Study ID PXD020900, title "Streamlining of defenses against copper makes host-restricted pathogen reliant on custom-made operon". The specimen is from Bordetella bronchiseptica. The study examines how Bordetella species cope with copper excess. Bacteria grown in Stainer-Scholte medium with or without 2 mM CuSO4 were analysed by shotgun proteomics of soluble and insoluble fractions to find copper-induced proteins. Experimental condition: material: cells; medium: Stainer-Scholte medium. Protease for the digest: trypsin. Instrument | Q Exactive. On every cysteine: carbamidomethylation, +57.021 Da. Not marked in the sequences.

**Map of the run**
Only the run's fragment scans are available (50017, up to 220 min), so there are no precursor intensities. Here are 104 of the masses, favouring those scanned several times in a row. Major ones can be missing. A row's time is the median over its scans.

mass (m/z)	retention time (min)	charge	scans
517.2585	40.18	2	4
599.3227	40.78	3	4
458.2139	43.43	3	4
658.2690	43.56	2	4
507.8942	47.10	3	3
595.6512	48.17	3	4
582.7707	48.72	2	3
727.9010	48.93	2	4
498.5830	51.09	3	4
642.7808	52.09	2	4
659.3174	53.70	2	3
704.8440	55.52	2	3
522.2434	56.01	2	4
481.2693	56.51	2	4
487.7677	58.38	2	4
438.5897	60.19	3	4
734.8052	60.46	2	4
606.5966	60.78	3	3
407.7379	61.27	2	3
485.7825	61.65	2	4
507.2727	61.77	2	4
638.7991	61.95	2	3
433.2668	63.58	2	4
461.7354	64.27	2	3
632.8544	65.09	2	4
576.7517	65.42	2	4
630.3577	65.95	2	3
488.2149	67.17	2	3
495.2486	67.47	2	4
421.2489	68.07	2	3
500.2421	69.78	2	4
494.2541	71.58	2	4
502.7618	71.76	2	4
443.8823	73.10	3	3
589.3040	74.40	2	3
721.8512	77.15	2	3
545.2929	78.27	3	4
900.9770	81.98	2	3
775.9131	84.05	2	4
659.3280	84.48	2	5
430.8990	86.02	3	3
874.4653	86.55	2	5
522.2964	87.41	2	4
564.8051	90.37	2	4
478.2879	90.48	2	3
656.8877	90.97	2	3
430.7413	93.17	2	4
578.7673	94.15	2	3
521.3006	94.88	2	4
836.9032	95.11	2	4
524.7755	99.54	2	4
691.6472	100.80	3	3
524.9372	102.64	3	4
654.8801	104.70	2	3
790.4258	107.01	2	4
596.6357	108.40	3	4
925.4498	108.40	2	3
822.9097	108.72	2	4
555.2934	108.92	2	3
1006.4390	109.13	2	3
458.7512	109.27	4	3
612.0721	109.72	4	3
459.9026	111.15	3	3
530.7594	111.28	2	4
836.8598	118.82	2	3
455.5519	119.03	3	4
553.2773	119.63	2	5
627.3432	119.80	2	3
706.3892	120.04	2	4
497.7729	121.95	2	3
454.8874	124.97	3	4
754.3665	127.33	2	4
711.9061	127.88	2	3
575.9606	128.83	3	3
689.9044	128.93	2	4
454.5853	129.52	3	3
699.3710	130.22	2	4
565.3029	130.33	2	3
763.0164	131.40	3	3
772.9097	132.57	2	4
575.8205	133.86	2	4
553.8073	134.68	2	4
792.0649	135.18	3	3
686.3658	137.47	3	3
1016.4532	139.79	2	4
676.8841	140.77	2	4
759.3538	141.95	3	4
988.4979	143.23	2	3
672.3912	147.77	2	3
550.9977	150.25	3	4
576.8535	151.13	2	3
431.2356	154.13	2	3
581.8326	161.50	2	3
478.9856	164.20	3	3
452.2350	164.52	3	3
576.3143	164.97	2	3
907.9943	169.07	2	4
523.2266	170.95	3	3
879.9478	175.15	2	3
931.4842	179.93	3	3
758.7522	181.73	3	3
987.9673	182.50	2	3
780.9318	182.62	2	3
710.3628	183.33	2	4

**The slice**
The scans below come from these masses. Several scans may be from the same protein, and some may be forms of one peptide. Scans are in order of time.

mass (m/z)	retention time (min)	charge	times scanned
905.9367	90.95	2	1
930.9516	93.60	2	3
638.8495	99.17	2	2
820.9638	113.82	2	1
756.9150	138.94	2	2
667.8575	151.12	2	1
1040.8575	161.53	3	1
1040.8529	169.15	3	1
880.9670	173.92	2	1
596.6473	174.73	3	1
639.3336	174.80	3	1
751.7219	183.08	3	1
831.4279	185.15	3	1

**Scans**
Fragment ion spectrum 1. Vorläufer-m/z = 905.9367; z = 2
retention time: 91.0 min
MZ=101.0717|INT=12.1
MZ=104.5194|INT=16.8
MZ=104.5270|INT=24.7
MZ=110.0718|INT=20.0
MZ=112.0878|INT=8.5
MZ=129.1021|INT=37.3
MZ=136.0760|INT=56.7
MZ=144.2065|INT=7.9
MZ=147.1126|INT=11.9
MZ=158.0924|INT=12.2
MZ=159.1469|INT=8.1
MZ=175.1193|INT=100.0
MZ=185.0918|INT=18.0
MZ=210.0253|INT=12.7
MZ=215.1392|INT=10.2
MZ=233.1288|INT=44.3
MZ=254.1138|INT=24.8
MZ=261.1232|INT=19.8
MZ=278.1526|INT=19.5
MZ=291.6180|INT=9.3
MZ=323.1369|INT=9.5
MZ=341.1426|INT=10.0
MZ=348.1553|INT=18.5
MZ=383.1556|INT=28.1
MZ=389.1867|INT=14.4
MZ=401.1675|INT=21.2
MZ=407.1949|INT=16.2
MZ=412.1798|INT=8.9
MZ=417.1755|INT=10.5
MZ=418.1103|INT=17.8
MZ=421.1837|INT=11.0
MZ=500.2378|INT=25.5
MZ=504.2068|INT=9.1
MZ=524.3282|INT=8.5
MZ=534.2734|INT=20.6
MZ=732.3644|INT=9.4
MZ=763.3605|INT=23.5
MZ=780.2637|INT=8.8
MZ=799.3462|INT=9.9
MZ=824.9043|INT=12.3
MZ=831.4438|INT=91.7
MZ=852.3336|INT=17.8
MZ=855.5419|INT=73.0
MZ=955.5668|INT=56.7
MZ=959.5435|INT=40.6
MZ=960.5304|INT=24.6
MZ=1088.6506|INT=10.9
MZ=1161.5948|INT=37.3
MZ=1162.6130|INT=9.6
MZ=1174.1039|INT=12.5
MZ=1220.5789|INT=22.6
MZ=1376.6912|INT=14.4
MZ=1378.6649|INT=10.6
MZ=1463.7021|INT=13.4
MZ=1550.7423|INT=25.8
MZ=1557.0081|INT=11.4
Sequence: YPSSSQSDKPTVLMDR [confident]
Protein: Membrane protein insertase YidC (yidC, P65623)
Fragment annotation: 101.0717 imm. Q | 112.0878 imm. R-NH3 | 136.0760 imm. Y | 158.0924 y1-NH3 | 175.1193 y1 | 185.0918 internal PS | 233.1288 a2 | 261.1232 b2 | 348.1553 b3 | 417.1755 b4-H2O | 421.1837 y3 | 504.2068 b5-H2O | 534.2734 y4 | 732.3644 y13 2+ | 831.4438 y7 | 852.3336 b8 | 959.5435 y8 | 1161.5948 y10 | 1376.6912 y12 | 1463.7021 y13 | 1550.7423 y14

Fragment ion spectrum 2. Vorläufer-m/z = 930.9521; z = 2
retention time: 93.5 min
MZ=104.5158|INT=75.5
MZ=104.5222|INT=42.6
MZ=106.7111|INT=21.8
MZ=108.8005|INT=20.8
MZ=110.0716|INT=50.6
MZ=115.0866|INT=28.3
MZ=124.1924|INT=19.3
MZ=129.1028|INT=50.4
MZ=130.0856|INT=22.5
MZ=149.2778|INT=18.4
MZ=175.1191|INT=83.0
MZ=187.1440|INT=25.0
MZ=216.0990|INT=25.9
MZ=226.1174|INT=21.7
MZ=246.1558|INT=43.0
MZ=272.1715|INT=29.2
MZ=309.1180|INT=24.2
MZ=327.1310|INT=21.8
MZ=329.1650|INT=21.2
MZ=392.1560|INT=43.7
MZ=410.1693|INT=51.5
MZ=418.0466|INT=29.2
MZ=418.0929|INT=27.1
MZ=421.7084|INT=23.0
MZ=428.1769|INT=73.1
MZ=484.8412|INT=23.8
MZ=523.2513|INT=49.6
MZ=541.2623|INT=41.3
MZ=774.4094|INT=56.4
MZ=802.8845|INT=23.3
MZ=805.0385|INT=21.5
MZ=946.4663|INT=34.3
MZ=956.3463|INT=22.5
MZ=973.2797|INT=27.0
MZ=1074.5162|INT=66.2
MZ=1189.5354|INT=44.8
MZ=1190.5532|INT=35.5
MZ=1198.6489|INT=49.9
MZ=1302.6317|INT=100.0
Sequence: unassigned

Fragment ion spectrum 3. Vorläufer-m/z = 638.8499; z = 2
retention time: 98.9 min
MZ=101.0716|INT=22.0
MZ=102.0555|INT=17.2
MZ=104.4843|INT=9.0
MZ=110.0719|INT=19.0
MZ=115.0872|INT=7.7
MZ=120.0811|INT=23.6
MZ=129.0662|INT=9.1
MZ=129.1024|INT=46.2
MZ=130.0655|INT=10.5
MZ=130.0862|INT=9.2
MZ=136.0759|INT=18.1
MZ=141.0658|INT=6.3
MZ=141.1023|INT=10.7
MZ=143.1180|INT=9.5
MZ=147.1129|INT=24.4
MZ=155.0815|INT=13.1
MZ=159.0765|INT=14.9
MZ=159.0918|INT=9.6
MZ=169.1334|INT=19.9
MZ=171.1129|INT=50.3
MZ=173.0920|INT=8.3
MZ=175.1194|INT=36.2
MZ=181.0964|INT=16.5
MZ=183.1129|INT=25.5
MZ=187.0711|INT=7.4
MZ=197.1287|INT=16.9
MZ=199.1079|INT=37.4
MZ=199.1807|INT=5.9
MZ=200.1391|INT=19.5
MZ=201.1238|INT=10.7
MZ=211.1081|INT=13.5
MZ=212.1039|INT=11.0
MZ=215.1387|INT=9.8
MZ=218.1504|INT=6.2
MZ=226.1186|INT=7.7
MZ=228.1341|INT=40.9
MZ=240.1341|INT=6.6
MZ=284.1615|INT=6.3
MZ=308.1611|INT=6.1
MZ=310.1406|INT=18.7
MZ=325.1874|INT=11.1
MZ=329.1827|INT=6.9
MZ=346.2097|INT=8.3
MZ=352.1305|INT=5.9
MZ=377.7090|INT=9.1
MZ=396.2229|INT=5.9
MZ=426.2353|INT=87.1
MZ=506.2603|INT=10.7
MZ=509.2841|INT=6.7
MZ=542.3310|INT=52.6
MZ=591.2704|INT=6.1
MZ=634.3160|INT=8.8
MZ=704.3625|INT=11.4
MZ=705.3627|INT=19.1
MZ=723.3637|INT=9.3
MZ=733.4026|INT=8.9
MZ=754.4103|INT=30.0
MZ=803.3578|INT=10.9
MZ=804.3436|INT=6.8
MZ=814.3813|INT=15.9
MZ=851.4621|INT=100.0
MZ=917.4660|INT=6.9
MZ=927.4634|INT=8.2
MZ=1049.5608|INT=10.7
Sequence: LNPTPPDPVQAK [confident]
Protein: Membrane protein insertase YidC (yidC, P65623)
Fragment annotation: 101.0716 imm. Q | 129.1024 y1-H2O | 130.0862 y1-NH3 | 147.1129 y1 | 169.1334 internal PV-CO | 171.1129 internal PT-CO | 181.0964 internal PT-H2O | 197.1287 internal PV | 199.1079 internal PT | 200.1391 a2 | 201.1238 y2-NH3 | 211.1081 b2-NH3 | 212.1039 internal NP | 218.1504 y2 | 228.1341 b2 | 308.1611 b3-NH3 | 310.1406 internal PPD | 325.1874 b3 | 329.1827 y6 2+ | 346.2097 y3 | 377.7090 y7 2+ | 396.2229 internal PVQA | 426.2353 b4 | 506.2603 b5-NH3 | 542.3310 y5 | 634.3160 internal PPDPVQ | 754.4103 y7 | 851.4621 y8 | 1049.5608 y10

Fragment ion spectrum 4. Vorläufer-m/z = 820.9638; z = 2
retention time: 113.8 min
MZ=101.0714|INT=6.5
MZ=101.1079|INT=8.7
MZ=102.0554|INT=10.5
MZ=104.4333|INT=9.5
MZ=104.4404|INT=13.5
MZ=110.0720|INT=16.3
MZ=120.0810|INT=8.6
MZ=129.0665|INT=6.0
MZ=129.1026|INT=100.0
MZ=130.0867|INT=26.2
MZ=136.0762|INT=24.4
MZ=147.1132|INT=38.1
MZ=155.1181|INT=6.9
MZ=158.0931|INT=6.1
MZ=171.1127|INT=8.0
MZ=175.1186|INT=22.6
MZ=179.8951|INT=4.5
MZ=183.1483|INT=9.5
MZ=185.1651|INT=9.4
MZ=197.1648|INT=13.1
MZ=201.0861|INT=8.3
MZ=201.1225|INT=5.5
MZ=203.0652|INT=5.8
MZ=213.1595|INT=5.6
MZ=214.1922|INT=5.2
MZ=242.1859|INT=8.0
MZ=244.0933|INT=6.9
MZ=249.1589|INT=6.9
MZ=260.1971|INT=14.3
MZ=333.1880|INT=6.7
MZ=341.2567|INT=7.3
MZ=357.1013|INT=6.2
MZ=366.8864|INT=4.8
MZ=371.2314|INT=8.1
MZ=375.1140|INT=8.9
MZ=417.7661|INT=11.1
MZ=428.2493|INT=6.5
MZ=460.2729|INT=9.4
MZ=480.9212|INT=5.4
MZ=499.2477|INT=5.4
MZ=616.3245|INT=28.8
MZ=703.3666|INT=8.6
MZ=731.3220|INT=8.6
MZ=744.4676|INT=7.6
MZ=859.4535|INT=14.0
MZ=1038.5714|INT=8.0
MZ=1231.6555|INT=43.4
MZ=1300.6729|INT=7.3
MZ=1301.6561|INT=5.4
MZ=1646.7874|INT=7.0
Sequence: KIVAEQLGVNEAEIK [confident]
Protein: Acyl carrier protein (acpP, Q7WD23)
Fragment annotation: 101.0714 imm. Q | 101.1079 a1 | 102.0554 imm. E | 129.1026 y1-H2O | 130.0867 y1-NH3 | 147.1132 y1 | 214.1922 a2 | 242.1859 b2 | 260.1971 y2 | 341.2567 b3 | 371.2314 y3-H2O | 460.2729 y4 | 703.3666 y6 | 859.4535 y8 | 1300.6729 y12

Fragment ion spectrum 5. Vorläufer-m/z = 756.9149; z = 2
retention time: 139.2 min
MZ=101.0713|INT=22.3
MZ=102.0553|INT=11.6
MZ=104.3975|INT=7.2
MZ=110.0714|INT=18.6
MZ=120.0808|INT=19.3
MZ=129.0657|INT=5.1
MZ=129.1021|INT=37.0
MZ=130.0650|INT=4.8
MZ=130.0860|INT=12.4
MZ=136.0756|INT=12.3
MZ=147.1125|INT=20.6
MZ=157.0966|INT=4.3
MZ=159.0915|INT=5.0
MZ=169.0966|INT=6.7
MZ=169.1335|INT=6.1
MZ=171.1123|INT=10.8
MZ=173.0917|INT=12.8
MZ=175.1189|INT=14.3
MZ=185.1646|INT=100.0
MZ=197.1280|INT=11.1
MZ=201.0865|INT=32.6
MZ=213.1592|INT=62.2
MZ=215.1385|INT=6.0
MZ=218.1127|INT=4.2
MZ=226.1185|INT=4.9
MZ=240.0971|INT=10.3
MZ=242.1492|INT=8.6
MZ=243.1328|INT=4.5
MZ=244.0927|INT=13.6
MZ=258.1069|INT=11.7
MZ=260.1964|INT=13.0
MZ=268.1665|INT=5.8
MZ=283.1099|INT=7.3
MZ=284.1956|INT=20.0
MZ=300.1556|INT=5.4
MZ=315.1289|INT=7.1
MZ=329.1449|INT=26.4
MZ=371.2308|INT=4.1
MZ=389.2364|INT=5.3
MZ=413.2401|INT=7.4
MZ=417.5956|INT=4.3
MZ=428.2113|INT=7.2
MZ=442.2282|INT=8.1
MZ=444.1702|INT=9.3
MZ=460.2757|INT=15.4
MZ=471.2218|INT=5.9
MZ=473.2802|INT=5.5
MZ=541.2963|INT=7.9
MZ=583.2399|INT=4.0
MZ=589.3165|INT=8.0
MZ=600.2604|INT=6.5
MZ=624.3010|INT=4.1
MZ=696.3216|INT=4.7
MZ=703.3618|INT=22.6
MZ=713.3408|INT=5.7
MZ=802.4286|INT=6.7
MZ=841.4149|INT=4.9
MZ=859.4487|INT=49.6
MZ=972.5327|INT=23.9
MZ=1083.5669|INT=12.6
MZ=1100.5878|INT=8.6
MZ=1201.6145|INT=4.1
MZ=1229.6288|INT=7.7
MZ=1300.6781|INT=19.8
Compared with scan 4, this peptide measures about 128.10 Da lighter. Recurring here: scan 4's y1, y2, y4, y6, y8 and y12. Shifted by that mass: scan 4's b3 to 213.1592 (b2 here).
Sequence: IVAEQLGVNEAEIK [confident]
Protein: Acyl carrier protein (acpP, Q7WD23)
Fragment annotation: 101.0713 imm. Q | 102.0553 imm. E | 129.1021 y1-H2O | 130.0860 y1-NH3 | 147.1125 y1 | 157.0966 internal GV | 171.1123 internal VA | 173.0917 internal AE-CO | 185.1646 a2 | 201.0865 internal AE | 213.1592 b2 | 215.1385 internal EI-CO | 240.0971 internal EQ-H2O | 242.1492 internal QL | 243.1328 internal EI | 244.0927 internal NE | 258.1069 internal EQ | 260.1964 y2 | 284.1956 b3 | 300.1556 internal VAE | 315.1289 internal NEA | 329.1449 internal AEQ | 371.2308 y3-H2O | 389.2364 y3 | 413.2401 b4 | 428.2113 internal VAEQ | 442.2282 internal AEQL | 444.1702 internal NEAE | 460.2757 y4 | 541.2963 b5 | 589.3165 y5 | 703.3618 y6 | 802.4286 y7 | 859.4487 y8 | 972.5327 y9 | 1083.5669 y10-NH3 | 1100.5878 y10 | 1229.6288 y11 | 1300.6781 y12

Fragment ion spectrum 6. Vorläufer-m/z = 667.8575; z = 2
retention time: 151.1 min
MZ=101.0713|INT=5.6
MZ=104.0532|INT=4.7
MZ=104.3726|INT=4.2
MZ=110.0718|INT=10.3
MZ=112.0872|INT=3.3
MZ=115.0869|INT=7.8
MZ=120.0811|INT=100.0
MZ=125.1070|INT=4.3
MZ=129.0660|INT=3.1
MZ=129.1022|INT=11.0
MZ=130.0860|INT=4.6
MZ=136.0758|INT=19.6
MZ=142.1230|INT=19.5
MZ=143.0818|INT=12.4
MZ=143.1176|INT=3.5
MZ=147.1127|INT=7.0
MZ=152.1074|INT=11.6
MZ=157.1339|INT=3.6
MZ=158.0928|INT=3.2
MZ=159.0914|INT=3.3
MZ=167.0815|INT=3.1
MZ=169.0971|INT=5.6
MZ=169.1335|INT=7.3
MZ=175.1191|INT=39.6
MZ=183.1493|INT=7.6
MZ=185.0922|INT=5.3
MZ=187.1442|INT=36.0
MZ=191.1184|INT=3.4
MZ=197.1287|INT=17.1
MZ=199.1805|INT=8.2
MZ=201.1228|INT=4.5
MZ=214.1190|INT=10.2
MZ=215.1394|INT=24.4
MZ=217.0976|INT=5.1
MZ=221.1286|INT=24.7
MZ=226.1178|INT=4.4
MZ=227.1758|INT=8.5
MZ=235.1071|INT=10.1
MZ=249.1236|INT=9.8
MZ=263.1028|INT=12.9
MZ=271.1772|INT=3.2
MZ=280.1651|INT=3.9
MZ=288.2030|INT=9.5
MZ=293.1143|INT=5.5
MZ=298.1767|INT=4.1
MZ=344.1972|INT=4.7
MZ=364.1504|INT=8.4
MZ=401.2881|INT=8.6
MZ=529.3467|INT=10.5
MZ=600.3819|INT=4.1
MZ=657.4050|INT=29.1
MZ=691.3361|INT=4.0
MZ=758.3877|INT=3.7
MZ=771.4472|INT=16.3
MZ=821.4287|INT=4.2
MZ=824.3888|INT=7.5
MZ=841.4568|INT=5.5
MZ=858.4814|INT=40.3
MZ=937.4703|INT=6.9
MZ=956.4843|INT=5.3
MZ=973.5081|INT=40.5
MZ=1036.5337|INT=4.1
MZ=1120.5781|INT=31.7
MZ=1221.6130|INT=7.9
Sequence: LTFDSNGAQLIR [confident]
Protein: Membrane protein insertase YidC (yidC, P65623)
Fragment annotation: 101.0713 imm. Q | 112.0872 imm. R-NH3 | 120.0811 imm. F | 129.0660 internal GA | 158.0928 y1-NH3 | 175.1191 y1 | 187.1442 a2 | 197.1287 b2-H2O | 199.1805 internal LI-CO | 215.1394 b2 | 221.1286 internal TF-CO | 227.1758 internal LI | 235.1071 internal FD-CO | 249.1236 internal TF | 263.1028 internal FD | 271.1772 y2-NH3 | 288.2030 y2 | 344.1972 b3-H2O | 364.1504 internal TFD | 401.2881 y3 | 529.3467 y4 | 600.3819 y5 | 657.4050 y6 | 771.4472 y7 | 841.4568 y8-NH3 | 858.4814 y8 | 956.4843 y9-NH3 | 973.5081 y9 | 1120.5781 y10 | 1221.6130 y11

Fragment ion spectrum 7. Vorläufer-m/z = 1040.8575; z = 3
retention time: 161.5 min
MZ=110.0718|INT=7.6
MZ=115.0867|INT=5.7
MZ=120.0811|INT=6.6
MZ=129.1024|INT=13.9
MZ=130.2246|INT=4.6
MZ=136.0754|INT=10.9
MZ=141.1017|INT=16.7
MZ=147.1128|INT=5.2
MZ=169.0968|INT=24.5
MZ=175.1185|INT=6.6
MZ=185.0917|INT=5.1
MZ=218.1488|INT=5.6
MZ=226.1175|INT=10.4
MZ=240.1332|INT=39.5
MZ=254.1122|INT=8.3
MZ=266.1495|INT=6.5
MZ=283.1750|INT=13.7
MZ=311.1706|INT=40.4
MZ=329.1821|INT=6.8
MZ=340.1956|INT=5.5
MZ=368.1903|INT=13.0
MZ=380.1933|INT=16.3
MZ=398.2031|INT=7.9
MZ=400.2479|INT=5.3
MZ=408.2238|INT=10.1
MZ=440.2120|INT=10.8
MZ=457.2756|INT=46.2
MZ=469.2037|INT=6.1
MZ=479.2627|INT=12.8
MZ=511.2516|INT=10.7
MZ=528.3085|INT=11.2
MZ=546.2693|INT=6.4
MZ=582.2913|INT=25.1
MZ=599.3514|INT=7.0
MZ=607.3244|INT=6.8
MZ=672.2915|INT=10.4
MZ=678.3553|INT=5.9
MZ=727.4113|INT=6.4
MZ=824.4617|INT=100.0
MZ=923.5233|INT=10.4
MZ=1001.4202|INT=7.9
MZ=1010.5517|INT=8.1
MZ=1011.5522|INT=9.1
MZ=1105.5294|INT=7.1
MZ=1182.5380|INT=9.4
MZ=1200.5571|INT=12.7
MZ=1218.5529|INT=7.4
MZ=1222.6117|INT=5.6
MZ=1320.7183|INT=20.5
Sequence: ADANGTAASSTASIPSSPAAAPAAASVPGAAAPAAAK isolated at M+1 [fairly confident]
Protein: Membrane protein insertase YidC (yidC, P65623)
Fragment annotation: 129.1024 y1-H2O | 147.1128 y1 | 218.1488 y2 | 226.1175 internal PGA | 240.1332 internal PAA | 311.1706 internal PAAA | 329.1821 internal AASV | 368.1903 internal PGAAA | 398.2031 internal PAAAS | 408.2238 internal PAAAP | 440.2120 internal PSSPA | 457.2756 y5 | 479.2627 internal PAAAPA | 511.2516 internal PSSPAA | 528.3085 y6 | 599.3514 y7 | 672.2915 b8 | 727.4113 y9 | 824.4617 y10 | 923.5233 y11 | 1001.4202 b12-NH3 | 1010.5517 y12 | 1011.5522 y12 M+1 | 1200.5571 b14-H2O | 1218.5529 b14 | 1320.7183 y16

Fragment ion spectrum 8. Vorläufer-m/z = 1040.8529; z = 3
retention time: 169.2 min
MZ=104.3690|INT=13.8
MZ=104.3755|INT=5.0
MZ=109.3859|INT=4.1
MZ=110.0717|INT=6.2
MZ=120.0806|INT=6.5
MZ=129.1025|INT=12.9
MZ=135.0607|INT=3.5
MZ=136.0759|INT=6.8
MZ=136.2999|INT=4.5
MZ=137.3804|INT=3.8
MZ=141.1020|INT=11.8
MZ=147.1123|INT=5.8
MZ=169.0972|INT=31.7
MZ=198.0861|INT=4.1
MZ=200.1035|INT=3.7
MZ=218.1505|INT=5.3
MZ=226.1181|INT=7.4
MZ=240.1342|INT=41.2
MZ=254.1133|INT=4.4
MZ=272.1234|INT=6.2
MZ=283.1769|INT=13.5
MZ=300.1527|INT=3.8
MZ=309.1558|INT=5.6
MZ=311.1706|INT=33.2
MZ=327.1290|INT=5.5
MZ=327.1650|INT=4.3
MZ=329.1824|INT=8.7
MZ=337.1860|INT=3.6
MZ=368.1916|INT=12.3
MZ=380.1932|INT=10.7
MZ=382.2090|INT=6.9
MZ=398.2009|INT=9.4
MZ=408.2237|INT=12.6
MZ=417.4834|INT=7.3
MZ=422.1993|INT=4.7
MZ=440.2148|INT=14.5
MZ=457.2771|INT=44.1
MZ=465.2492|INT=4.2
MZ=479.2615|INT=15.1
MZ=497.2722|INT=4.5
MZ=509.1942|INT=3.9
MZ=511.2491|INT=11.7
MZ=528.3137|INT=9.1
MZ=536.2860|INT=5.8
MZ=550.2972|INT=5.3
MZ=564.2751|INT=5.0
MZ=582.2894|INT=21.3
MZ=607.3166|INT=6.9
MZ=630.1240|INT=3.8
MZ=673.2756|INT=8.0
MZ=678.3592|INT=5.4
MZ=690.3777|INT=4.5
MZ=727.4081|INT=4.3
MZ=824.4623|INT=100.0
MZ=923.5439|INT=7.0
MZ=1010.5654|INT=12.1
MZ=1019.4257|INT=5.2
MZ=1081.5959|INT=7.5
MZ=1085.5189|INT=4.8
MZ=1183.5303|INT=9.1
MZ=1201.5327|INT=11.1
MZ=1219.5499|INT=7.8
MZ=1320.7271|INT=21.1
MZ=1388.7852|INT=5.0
Sequence: ADAN(+0.98)GTAASSTASIPSSPAAAPAAASVPGAAAPAAAK [leaning]
Protein: Membrane protein insertase YidC (yidC, P65623), if the peptide is right
Fragment annotation: 129.1025 y1-H2O | 147.1123 y1 | 200.1035 internal GAA | 218.1505 y2 | 226.1181 internal PGA | 240.1342 internal PAA | 254.1133 internal PSS-H2O | 272.1234 internal PSS | 311.1706 internal PAAA | 327.1650 internal SPAA | 329.1824 internal AASV | 368.1916 internal PGAAA | 398.2009 internal PAAAS | 408.2237 internal PAAAP | 440.2148 internal PSSPA | 457.2771 y5 | 465.2492 internal PGAAAP | 479.2615 internal PAAAPA | 497.2722 y12-NH3 2+ | 511.2491 internal PSSPAA | 528.3137 y6 | 673.2756 b8 | 727.4081 y9 | 824.4623 y10 | 923.5439 y11 | 1010.5654 y12 | 1019.4257 b12 | 1081.5959 y13 | 1201.5327 b14-H2O | 1219.5499 b14 | 1320.7271 y16

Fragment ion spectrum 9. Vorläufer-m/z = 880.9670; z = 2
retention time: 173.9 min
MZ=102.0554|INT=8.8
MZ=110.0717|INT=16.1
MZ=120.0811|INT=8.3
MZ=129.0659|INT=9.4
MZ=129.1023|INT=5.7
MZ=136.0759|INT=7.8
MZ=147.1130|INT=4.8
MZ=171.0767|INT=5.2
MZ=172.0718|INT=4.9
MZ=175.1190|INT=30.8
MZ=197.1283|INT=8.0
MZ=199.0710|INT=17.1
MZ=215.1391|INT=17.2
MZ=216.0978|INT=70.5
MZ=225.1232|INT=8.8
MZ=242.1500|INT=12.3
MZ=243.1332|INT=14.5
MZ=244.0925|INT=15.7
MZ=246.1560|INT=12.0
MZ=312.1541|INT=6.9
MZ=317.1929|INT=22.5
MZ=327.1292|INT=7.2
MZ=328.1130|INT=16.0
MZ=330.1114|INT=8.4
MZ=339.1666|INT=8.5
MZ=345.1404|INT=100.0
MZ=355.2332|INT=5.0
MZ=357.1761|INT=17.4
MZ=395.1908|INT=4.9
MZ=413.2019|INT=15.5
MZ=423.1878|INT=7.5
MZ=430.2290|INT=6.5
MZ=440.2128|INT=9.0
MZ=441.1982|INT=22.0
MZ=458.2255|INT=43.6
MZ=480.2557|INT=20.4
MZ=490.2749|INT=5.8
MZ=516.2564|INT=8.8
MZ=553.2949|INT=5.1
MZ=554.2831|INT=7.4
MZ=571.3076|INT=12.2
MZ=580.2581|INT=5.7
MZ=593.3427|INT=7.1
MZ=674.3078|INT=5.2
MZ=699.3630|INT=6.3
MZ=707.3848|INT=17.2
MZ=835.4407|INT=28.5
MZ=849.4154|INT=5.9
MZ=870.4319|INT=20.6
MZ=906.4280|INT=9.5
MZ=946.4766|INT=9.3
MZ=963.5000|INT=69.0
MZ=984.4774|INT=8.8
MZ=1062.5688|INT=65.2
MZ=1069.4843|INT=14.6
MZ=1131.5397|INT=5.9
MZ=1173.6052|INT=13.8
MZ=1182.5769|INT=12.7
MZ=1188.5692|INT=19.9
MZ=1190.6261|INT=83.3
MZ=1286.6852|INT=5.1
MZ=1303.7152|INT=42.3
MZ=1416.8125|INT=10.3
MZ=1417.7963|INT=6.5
Sequence: TNELLQVQQNLYAAR [confident]
Protein: Membrane protein insertase YidC (yidC, P65623)
Fragment annotation: 102.0554 imm. E | 136.0759 imm. Y | 175.1190 y1 | 199.0710 b2-NH3 | 215.1391 internal EL-CO | 216.0978 b2 | 225.1232 internal EL-H2O | 242.1500 internal LQ | 243.1332 internal EL | 244.0925 internal NE | 246.1560 y2 | 317.1929 y3 | 327.1292 b3-H2O | 328.1130 b3-NH3 | 339.1666 internal NEL-H2O | 345.1404 b3 | 355.2332 internal LLQ | 357.1761 internal NEL | 430.2290 a4 | 440.2128 b4-H2O | 441.1982 b4-NH3 | 458.2255 b4 | 480.2557 y4 | 553.2949 b5-H2O | 554.2831 b5-NH3 | 571.3076 b5 | 593.3427 y5 | 699.3630 b6 | 707.3848 y6 | 835.4407 y7 | 946.4766 y8-NH3 | 963.5000 y8 | 1062.5688 y9 | 1173.6052 y10-NH3 | 1190.6261 y10 | 1286.6852 y11-NH3 | 1303.7152 y11

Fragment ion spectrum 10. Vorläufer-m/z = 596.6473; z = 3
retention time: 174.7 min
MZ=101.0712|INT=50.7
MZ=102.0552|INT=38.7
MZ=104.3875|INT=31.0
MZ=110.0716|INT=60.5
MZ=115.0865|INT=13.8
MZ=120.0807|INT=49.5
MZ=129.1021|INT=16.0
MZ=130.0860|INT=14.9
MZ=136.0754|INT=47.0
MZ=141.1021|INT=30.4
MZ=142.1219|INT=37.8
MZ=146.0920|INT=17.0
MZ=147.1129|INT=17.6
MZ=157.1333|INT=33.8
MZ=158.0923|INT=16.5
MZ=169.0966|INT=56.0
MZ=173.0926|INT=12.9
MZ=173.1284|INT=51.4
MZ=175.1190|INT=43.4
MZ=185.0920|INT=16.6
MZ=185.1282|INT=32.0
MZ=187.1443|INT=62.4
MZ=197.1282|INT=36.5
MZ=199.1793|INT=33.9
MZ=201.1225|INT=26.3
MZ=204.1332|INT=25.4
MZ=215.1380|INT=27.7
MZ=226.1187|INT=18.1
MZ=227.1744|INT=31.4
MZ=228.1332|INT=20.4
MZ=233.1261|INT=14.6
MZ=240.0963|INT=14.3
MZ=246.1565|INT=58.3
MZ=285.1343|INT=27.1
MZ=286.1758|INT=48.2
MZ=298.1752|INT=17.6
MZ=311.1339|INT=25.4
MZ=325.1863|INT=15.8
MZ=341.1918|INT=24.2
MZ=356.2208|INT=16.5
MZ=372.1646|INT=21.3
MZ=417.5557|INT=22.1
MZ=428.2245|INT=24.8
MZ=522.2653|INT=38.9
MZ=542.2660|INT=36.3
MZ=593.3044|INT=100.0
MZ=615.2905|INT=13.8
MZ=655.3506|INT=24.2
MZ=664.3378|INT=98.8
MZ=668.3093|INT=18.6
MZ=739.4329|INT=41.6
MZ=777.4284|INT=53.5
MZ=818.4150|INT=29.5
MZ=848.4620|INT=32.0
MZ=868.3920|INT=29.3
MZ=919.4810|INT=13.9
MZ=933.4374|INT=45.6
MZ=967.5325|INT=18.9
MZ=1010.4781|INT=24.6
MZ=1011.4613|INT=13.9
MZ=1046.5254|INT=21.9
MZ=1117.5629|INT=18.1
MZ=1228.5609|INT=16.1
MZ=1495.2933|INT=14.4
Sequence: ITTVQQAIDYINSHGK [confident]
Protein: Acyl carrier protein (acpP, Q7WD23)
Fragment annotation: 101.0712 imm. Q | 110.0716 imm. H | 129.1021 y1-H2O | 130.0860 y1-NH3 | 136.0754 imm. Y | 147.1129 y1 | 187.1443 a2 | 197.1282 b2-H2O | 204.1332 y2 | 215.1380 b2 | 298.1752 b3-H2O | 341.1918 y3 | 428.2245 y4 | 542.2660 y5 | 655.3506 y6 | 818.4150 y7 | 933.4374 y8 | 1046.5254 y9 | 1117.5629 y10
Probably co-isolated: FHSPQAAEAALAAFEAR, 3+, precursor 596.30. Ions: 175.1190 y1 | 246.1565 y2 | 285.1343 b2 | 372.1646 b3 | 522.2653 y4 | 593.3044 y5 | 664.3378 y6 | 668.3093 b6 | 777.4284 y7 | 848.4620 y8 | 868.3920 b8

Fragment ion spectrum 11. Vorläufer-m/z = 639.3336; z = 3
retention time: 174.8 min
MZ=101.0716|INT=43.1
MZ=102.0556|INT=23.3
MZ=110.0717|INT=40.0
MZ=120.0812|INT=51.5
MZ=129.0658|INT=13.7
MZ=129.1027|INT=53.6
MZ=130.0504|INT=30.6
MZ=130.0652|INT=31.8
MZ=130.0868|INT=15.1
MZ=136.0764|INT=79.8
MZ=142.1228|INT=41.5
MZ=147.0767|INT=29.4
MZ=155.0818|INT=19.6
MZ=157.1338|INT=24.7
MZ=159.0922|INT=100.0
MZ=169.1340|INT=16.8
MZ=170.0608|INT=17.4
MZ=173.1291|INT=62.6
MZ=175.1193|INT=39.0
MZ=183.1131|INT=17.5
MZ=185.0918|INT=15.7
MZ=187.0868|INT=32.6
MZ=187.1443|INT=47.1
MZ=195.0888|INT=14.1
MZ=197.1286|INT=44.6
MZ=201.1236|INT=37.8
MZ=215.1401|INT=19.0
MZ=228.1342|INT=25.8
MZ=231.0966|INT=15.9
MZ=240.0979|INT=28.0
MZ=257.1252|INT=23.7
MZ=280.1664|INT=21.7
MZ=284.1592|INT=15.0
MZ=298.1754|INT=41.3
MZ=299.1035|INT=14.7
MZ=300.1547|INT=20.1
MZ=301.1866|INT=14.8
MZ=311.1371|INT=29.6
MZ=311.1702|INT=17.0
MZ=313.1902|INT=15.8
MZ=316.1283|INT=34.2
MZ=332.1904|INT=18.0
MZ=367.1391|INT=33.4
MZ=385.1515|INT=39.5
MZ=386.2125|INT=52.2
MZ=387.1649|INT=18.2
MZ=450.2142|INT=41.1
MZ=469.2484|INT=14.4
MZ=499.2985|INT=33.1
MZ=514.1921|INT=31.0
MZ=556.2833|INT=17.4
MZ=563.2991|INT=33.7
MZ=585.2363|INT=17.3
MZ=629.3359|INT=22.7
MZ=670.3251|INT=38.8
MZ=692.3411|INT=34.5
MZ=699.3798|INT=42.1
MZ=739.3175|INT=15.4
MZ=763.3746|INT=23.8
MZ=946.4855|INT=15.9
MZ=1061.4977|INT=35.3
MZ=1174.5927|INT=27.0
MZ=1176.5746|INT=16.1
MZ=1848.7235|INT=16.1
Against scan 10, this peptide measures about 128.06 Da heavier. Recurring here: scan 10's b2. Shifted by that mass: scan 10's y2 to 332.1904 (y3 here), y3 to 469.2484 (y4 here), y4 to 556.2833 (y5 here), y5 to 670.3251 (y6 here), y7 to 946.4855 (y8 here).
Sequence: ITTVQQAIDYINSHGKQ [confident]
Protein: Acyl carrier protein (acpP, Q7WD23)
Fragment annotation: 101.0716 imm. Q | 110.0717 imm. H | 129.0658 y1-H2O | 130.0504 y1-NH3 | 136.0764 imm. Y | 147.0767 y1 | 187.1443 a2 | 197.1286 b2-H2O | 215.1401 b2 | 298.1754 b3-H2O | 300.1547 internal AID | 332.1904 y3 | 469.2484 y4 | 556.2833 y5 | 670.3251 y6 | 946.4855 y8 | 1061.4977 y9 | 1174.5927 y10

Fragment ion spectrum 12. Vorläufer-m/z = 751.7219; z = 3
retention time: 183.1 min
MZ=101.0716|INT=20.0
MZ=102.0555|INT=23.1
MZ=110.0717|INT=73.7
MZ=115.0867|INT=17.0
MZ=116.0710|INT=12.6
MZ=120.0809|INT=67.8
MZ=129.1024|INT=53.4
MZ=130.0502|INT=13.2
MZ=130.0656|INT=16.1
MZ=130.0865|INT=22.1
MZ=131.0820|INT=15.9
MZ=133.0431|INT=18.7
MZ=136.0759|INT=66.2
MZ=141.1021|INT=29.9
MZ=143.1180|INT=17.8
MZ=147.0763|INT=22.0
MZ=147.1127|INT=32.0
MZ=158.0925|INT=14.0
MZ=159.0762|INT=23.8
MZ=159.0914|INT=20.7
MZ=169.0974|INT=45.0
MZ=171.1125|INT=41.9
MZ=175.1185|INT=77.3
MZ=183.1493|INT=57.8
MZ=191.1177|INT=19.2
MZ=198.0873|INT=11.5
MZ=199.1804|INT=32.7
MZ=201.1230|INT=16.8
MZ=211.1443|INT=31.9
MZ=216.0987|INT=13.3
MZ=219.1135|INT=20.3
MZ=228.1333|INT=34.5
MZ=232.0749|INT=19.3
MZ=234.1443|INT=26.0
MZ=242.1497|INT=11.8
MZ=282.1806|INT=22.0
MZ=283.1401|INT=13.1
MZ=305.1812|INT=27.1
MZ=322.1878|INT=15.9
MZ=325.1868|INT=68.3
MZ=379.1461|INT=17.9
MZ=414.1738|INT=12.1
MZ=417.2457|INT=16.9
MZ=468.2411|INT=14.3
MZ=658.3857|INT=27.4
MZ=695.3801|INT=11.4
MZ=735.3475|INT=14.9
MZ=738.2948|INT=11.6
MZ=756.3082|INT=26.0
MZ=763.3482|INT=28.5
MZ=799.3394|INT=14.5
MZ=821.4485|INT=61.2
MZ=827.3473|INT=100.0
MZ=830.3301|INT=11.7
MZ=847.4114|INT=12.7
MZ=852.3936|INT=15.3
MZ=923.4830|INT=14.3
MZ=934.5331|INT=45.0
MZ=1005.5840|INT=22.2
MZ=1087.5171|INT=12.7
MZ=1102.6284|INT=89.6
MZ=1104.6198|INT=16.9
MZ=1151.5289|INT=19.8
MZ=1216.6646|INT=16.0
Sequence: HAM(+15.99)ANTGGAPLNPALYLQLER [confident]
Protein: Membrane protein insertase YidC (yidC, P65623)
Fragment annotation: 101.0716 imm. Q | 102.0555 imm. E | 110.0717 imm. H | 136.0759 imm. Y | 158.0925 y1-NH3 | 175.1185 y1 | 198.0873 internal TGG-H2O | 216.0987 internal TGG | 282.1806 internal APL | 283.1401 internal NPA | 325.1868 internal PLN | 414.1738 b9 2+ | 417.2457 y3 | 658.3857 y5 | 738.2948 b8-H2O | 756.3082 b8 | 763.3482 b9-CH4SO | 821.4485 y6 | 827.3473 b9 | 934.5331 y7 | 1005.5840 y8 | 1102.6284 y9 | 1151.5289 b12 | 1216.6646 y10
Probably co-isolated: LGGTCAFVDAEHALDVQYASK, 3+, precursor 751.36. Ions: 147.1127 y1 | 171.1125 b2 | 228.1333 b3 | 234.1443 y2 | 305.1812 y3 | 468.2411 y4 | 923.4830 y8

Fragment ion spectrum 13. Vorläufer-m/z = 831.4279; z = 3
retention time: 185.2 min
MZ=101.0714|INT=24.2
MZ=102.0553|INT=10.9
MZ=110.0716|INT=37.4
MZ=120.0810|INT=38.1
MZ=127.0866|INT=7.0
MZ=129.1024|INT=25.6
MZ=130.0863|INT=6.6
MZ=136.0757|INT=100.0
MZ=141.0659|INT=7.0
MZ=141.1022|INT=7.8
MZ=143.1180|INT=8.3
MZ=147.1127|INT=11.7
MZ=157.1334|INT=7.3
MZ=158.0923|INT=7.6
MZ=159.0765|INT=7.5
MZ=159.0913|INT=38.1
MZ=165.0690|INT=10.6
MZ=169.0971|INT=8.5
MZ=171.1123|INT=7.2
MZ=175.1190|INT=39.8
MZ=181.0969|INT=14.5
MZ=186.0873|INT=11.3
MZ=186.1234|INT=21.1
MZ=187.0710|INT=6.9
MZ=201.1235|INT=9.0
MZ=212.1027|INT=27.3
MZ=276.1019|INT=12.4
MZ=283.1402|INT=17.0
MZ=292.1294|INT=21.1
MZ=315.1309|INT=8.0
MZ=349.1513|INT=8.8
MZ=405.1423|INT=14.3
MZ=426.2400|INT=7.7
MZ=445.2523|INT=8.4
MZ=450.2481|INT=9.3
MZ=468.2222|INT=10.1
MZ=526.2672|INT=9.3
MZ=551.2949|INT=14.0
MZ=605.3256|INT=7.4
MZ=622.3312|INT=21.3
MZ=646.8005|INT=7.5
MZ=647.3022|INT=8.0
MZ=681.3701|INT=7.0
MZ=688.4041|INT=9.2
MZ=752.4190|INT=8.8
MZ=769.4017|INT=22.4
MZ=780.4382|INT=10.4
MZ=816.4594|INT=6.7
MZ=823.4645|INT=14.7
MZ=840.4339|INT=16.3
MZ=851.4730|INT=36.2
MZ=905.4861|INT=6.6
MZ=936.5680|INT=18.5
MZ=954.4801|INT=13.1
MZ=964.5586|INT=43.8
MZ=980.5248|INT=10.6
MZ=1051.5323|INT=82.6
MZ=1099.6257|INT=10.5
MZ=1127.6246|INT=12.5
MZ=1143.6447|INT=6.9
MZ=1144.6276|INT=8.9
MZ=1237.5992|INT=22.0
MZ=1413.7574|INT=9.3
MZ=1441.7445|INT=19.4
Sequence: AGIGRPEVAIYQGEPNAFATGAFR [confident]
Protein: Protease HtpX homolog (htpX, Q7WL55)
Fragment annotation: 101.0714 a2 | 102.0553 imm. E | 120.0810 imm. F | 136.0757 imm. Y | 141.0659 internal TG-H2O | 143.1180 internal GI-CO | 158.0923 y1-NH3 | 159.0765 internal TG | 171.1123 internal GI | 175.1190 y1 | 186.0873 internal QG | 187.0710 internal GE | 212.1027 internal PN | 283.1402 internal PNA | 292.1294 internal YQ | 315.1309 internal QGE | 349.1513 internal YQG | 426.2400 b9 2+ | 450.2481 y4 | 526.2672 y10 2+ | 551.2949 y5 | 622.3312 y6 | 681.3701 b7 | 769.4017 y7 | 780.4382 b8 | 840.4339 y8 | 851.4730 b9 | 936.5680 a10 | 954.4801 y9 | 964.5586 b10 | 1051.5323 y10 | 1099.6257 a11 | 1127.6246 b11 | 1237.5992 y12 | 1413.7574 a14 | 1441.7445 b14

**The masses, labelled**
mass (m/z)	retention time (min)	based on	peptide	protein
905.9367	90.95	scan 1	YPSSSQSDKPTVLMDR	yidC
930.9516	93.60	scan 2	no label	-
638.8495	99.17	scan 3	LNPTPPDPVQAK	yidC
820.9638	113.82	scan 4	KIVAEQLGVNEAEIK	acpP
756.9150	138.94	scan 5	IVAEQLGVNEAEIK	acpP
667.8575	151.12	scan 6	LTFDSNGAQLIR	yidC
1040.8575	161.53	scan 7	ADANGTAASSTASIPSSPAAAPAAASVPGAAAPAAAK isolated at M+1	yidC
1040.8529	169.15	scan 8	ADAN(+0.98)GTAASSTASIPSSPAAAPAAASVPGAAAPAAAK (uncertain)	yidC, if the peptide is right
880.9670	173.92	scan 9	TNELLQVQQNLYAAR	yidC
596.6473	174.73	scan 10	ITTVQQAIDYINSHGK	acpP
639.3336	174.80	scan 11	ITTVQQAIDYINSHGKQ	acpP
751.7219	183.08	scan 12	HAM(+15.99)ANTGGAPLNPALYLQLER	yidC
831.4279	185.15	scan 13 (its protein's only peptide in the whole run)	AGIGRPEVAIYQGEPNAFATGAFR	htpX (rests on one peptide)

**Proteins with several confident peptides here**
- Scans 1, 3, 6, 7, 9 and 12: 6 peptides of Membrane protein insertase YidC (yidC, P65623). These scans cover residues 48-84, 97-108, 114-129, 201-221, 292-306 and 500-511 of its 563 residues. Scan 8 may belong here too.
- Scans 4, 5, 10 and 11: 4 peptides of Acyl carrier protein (acpP, Q7WD23). These scans cover residues 10-24 and 63-79 of its 79 residues.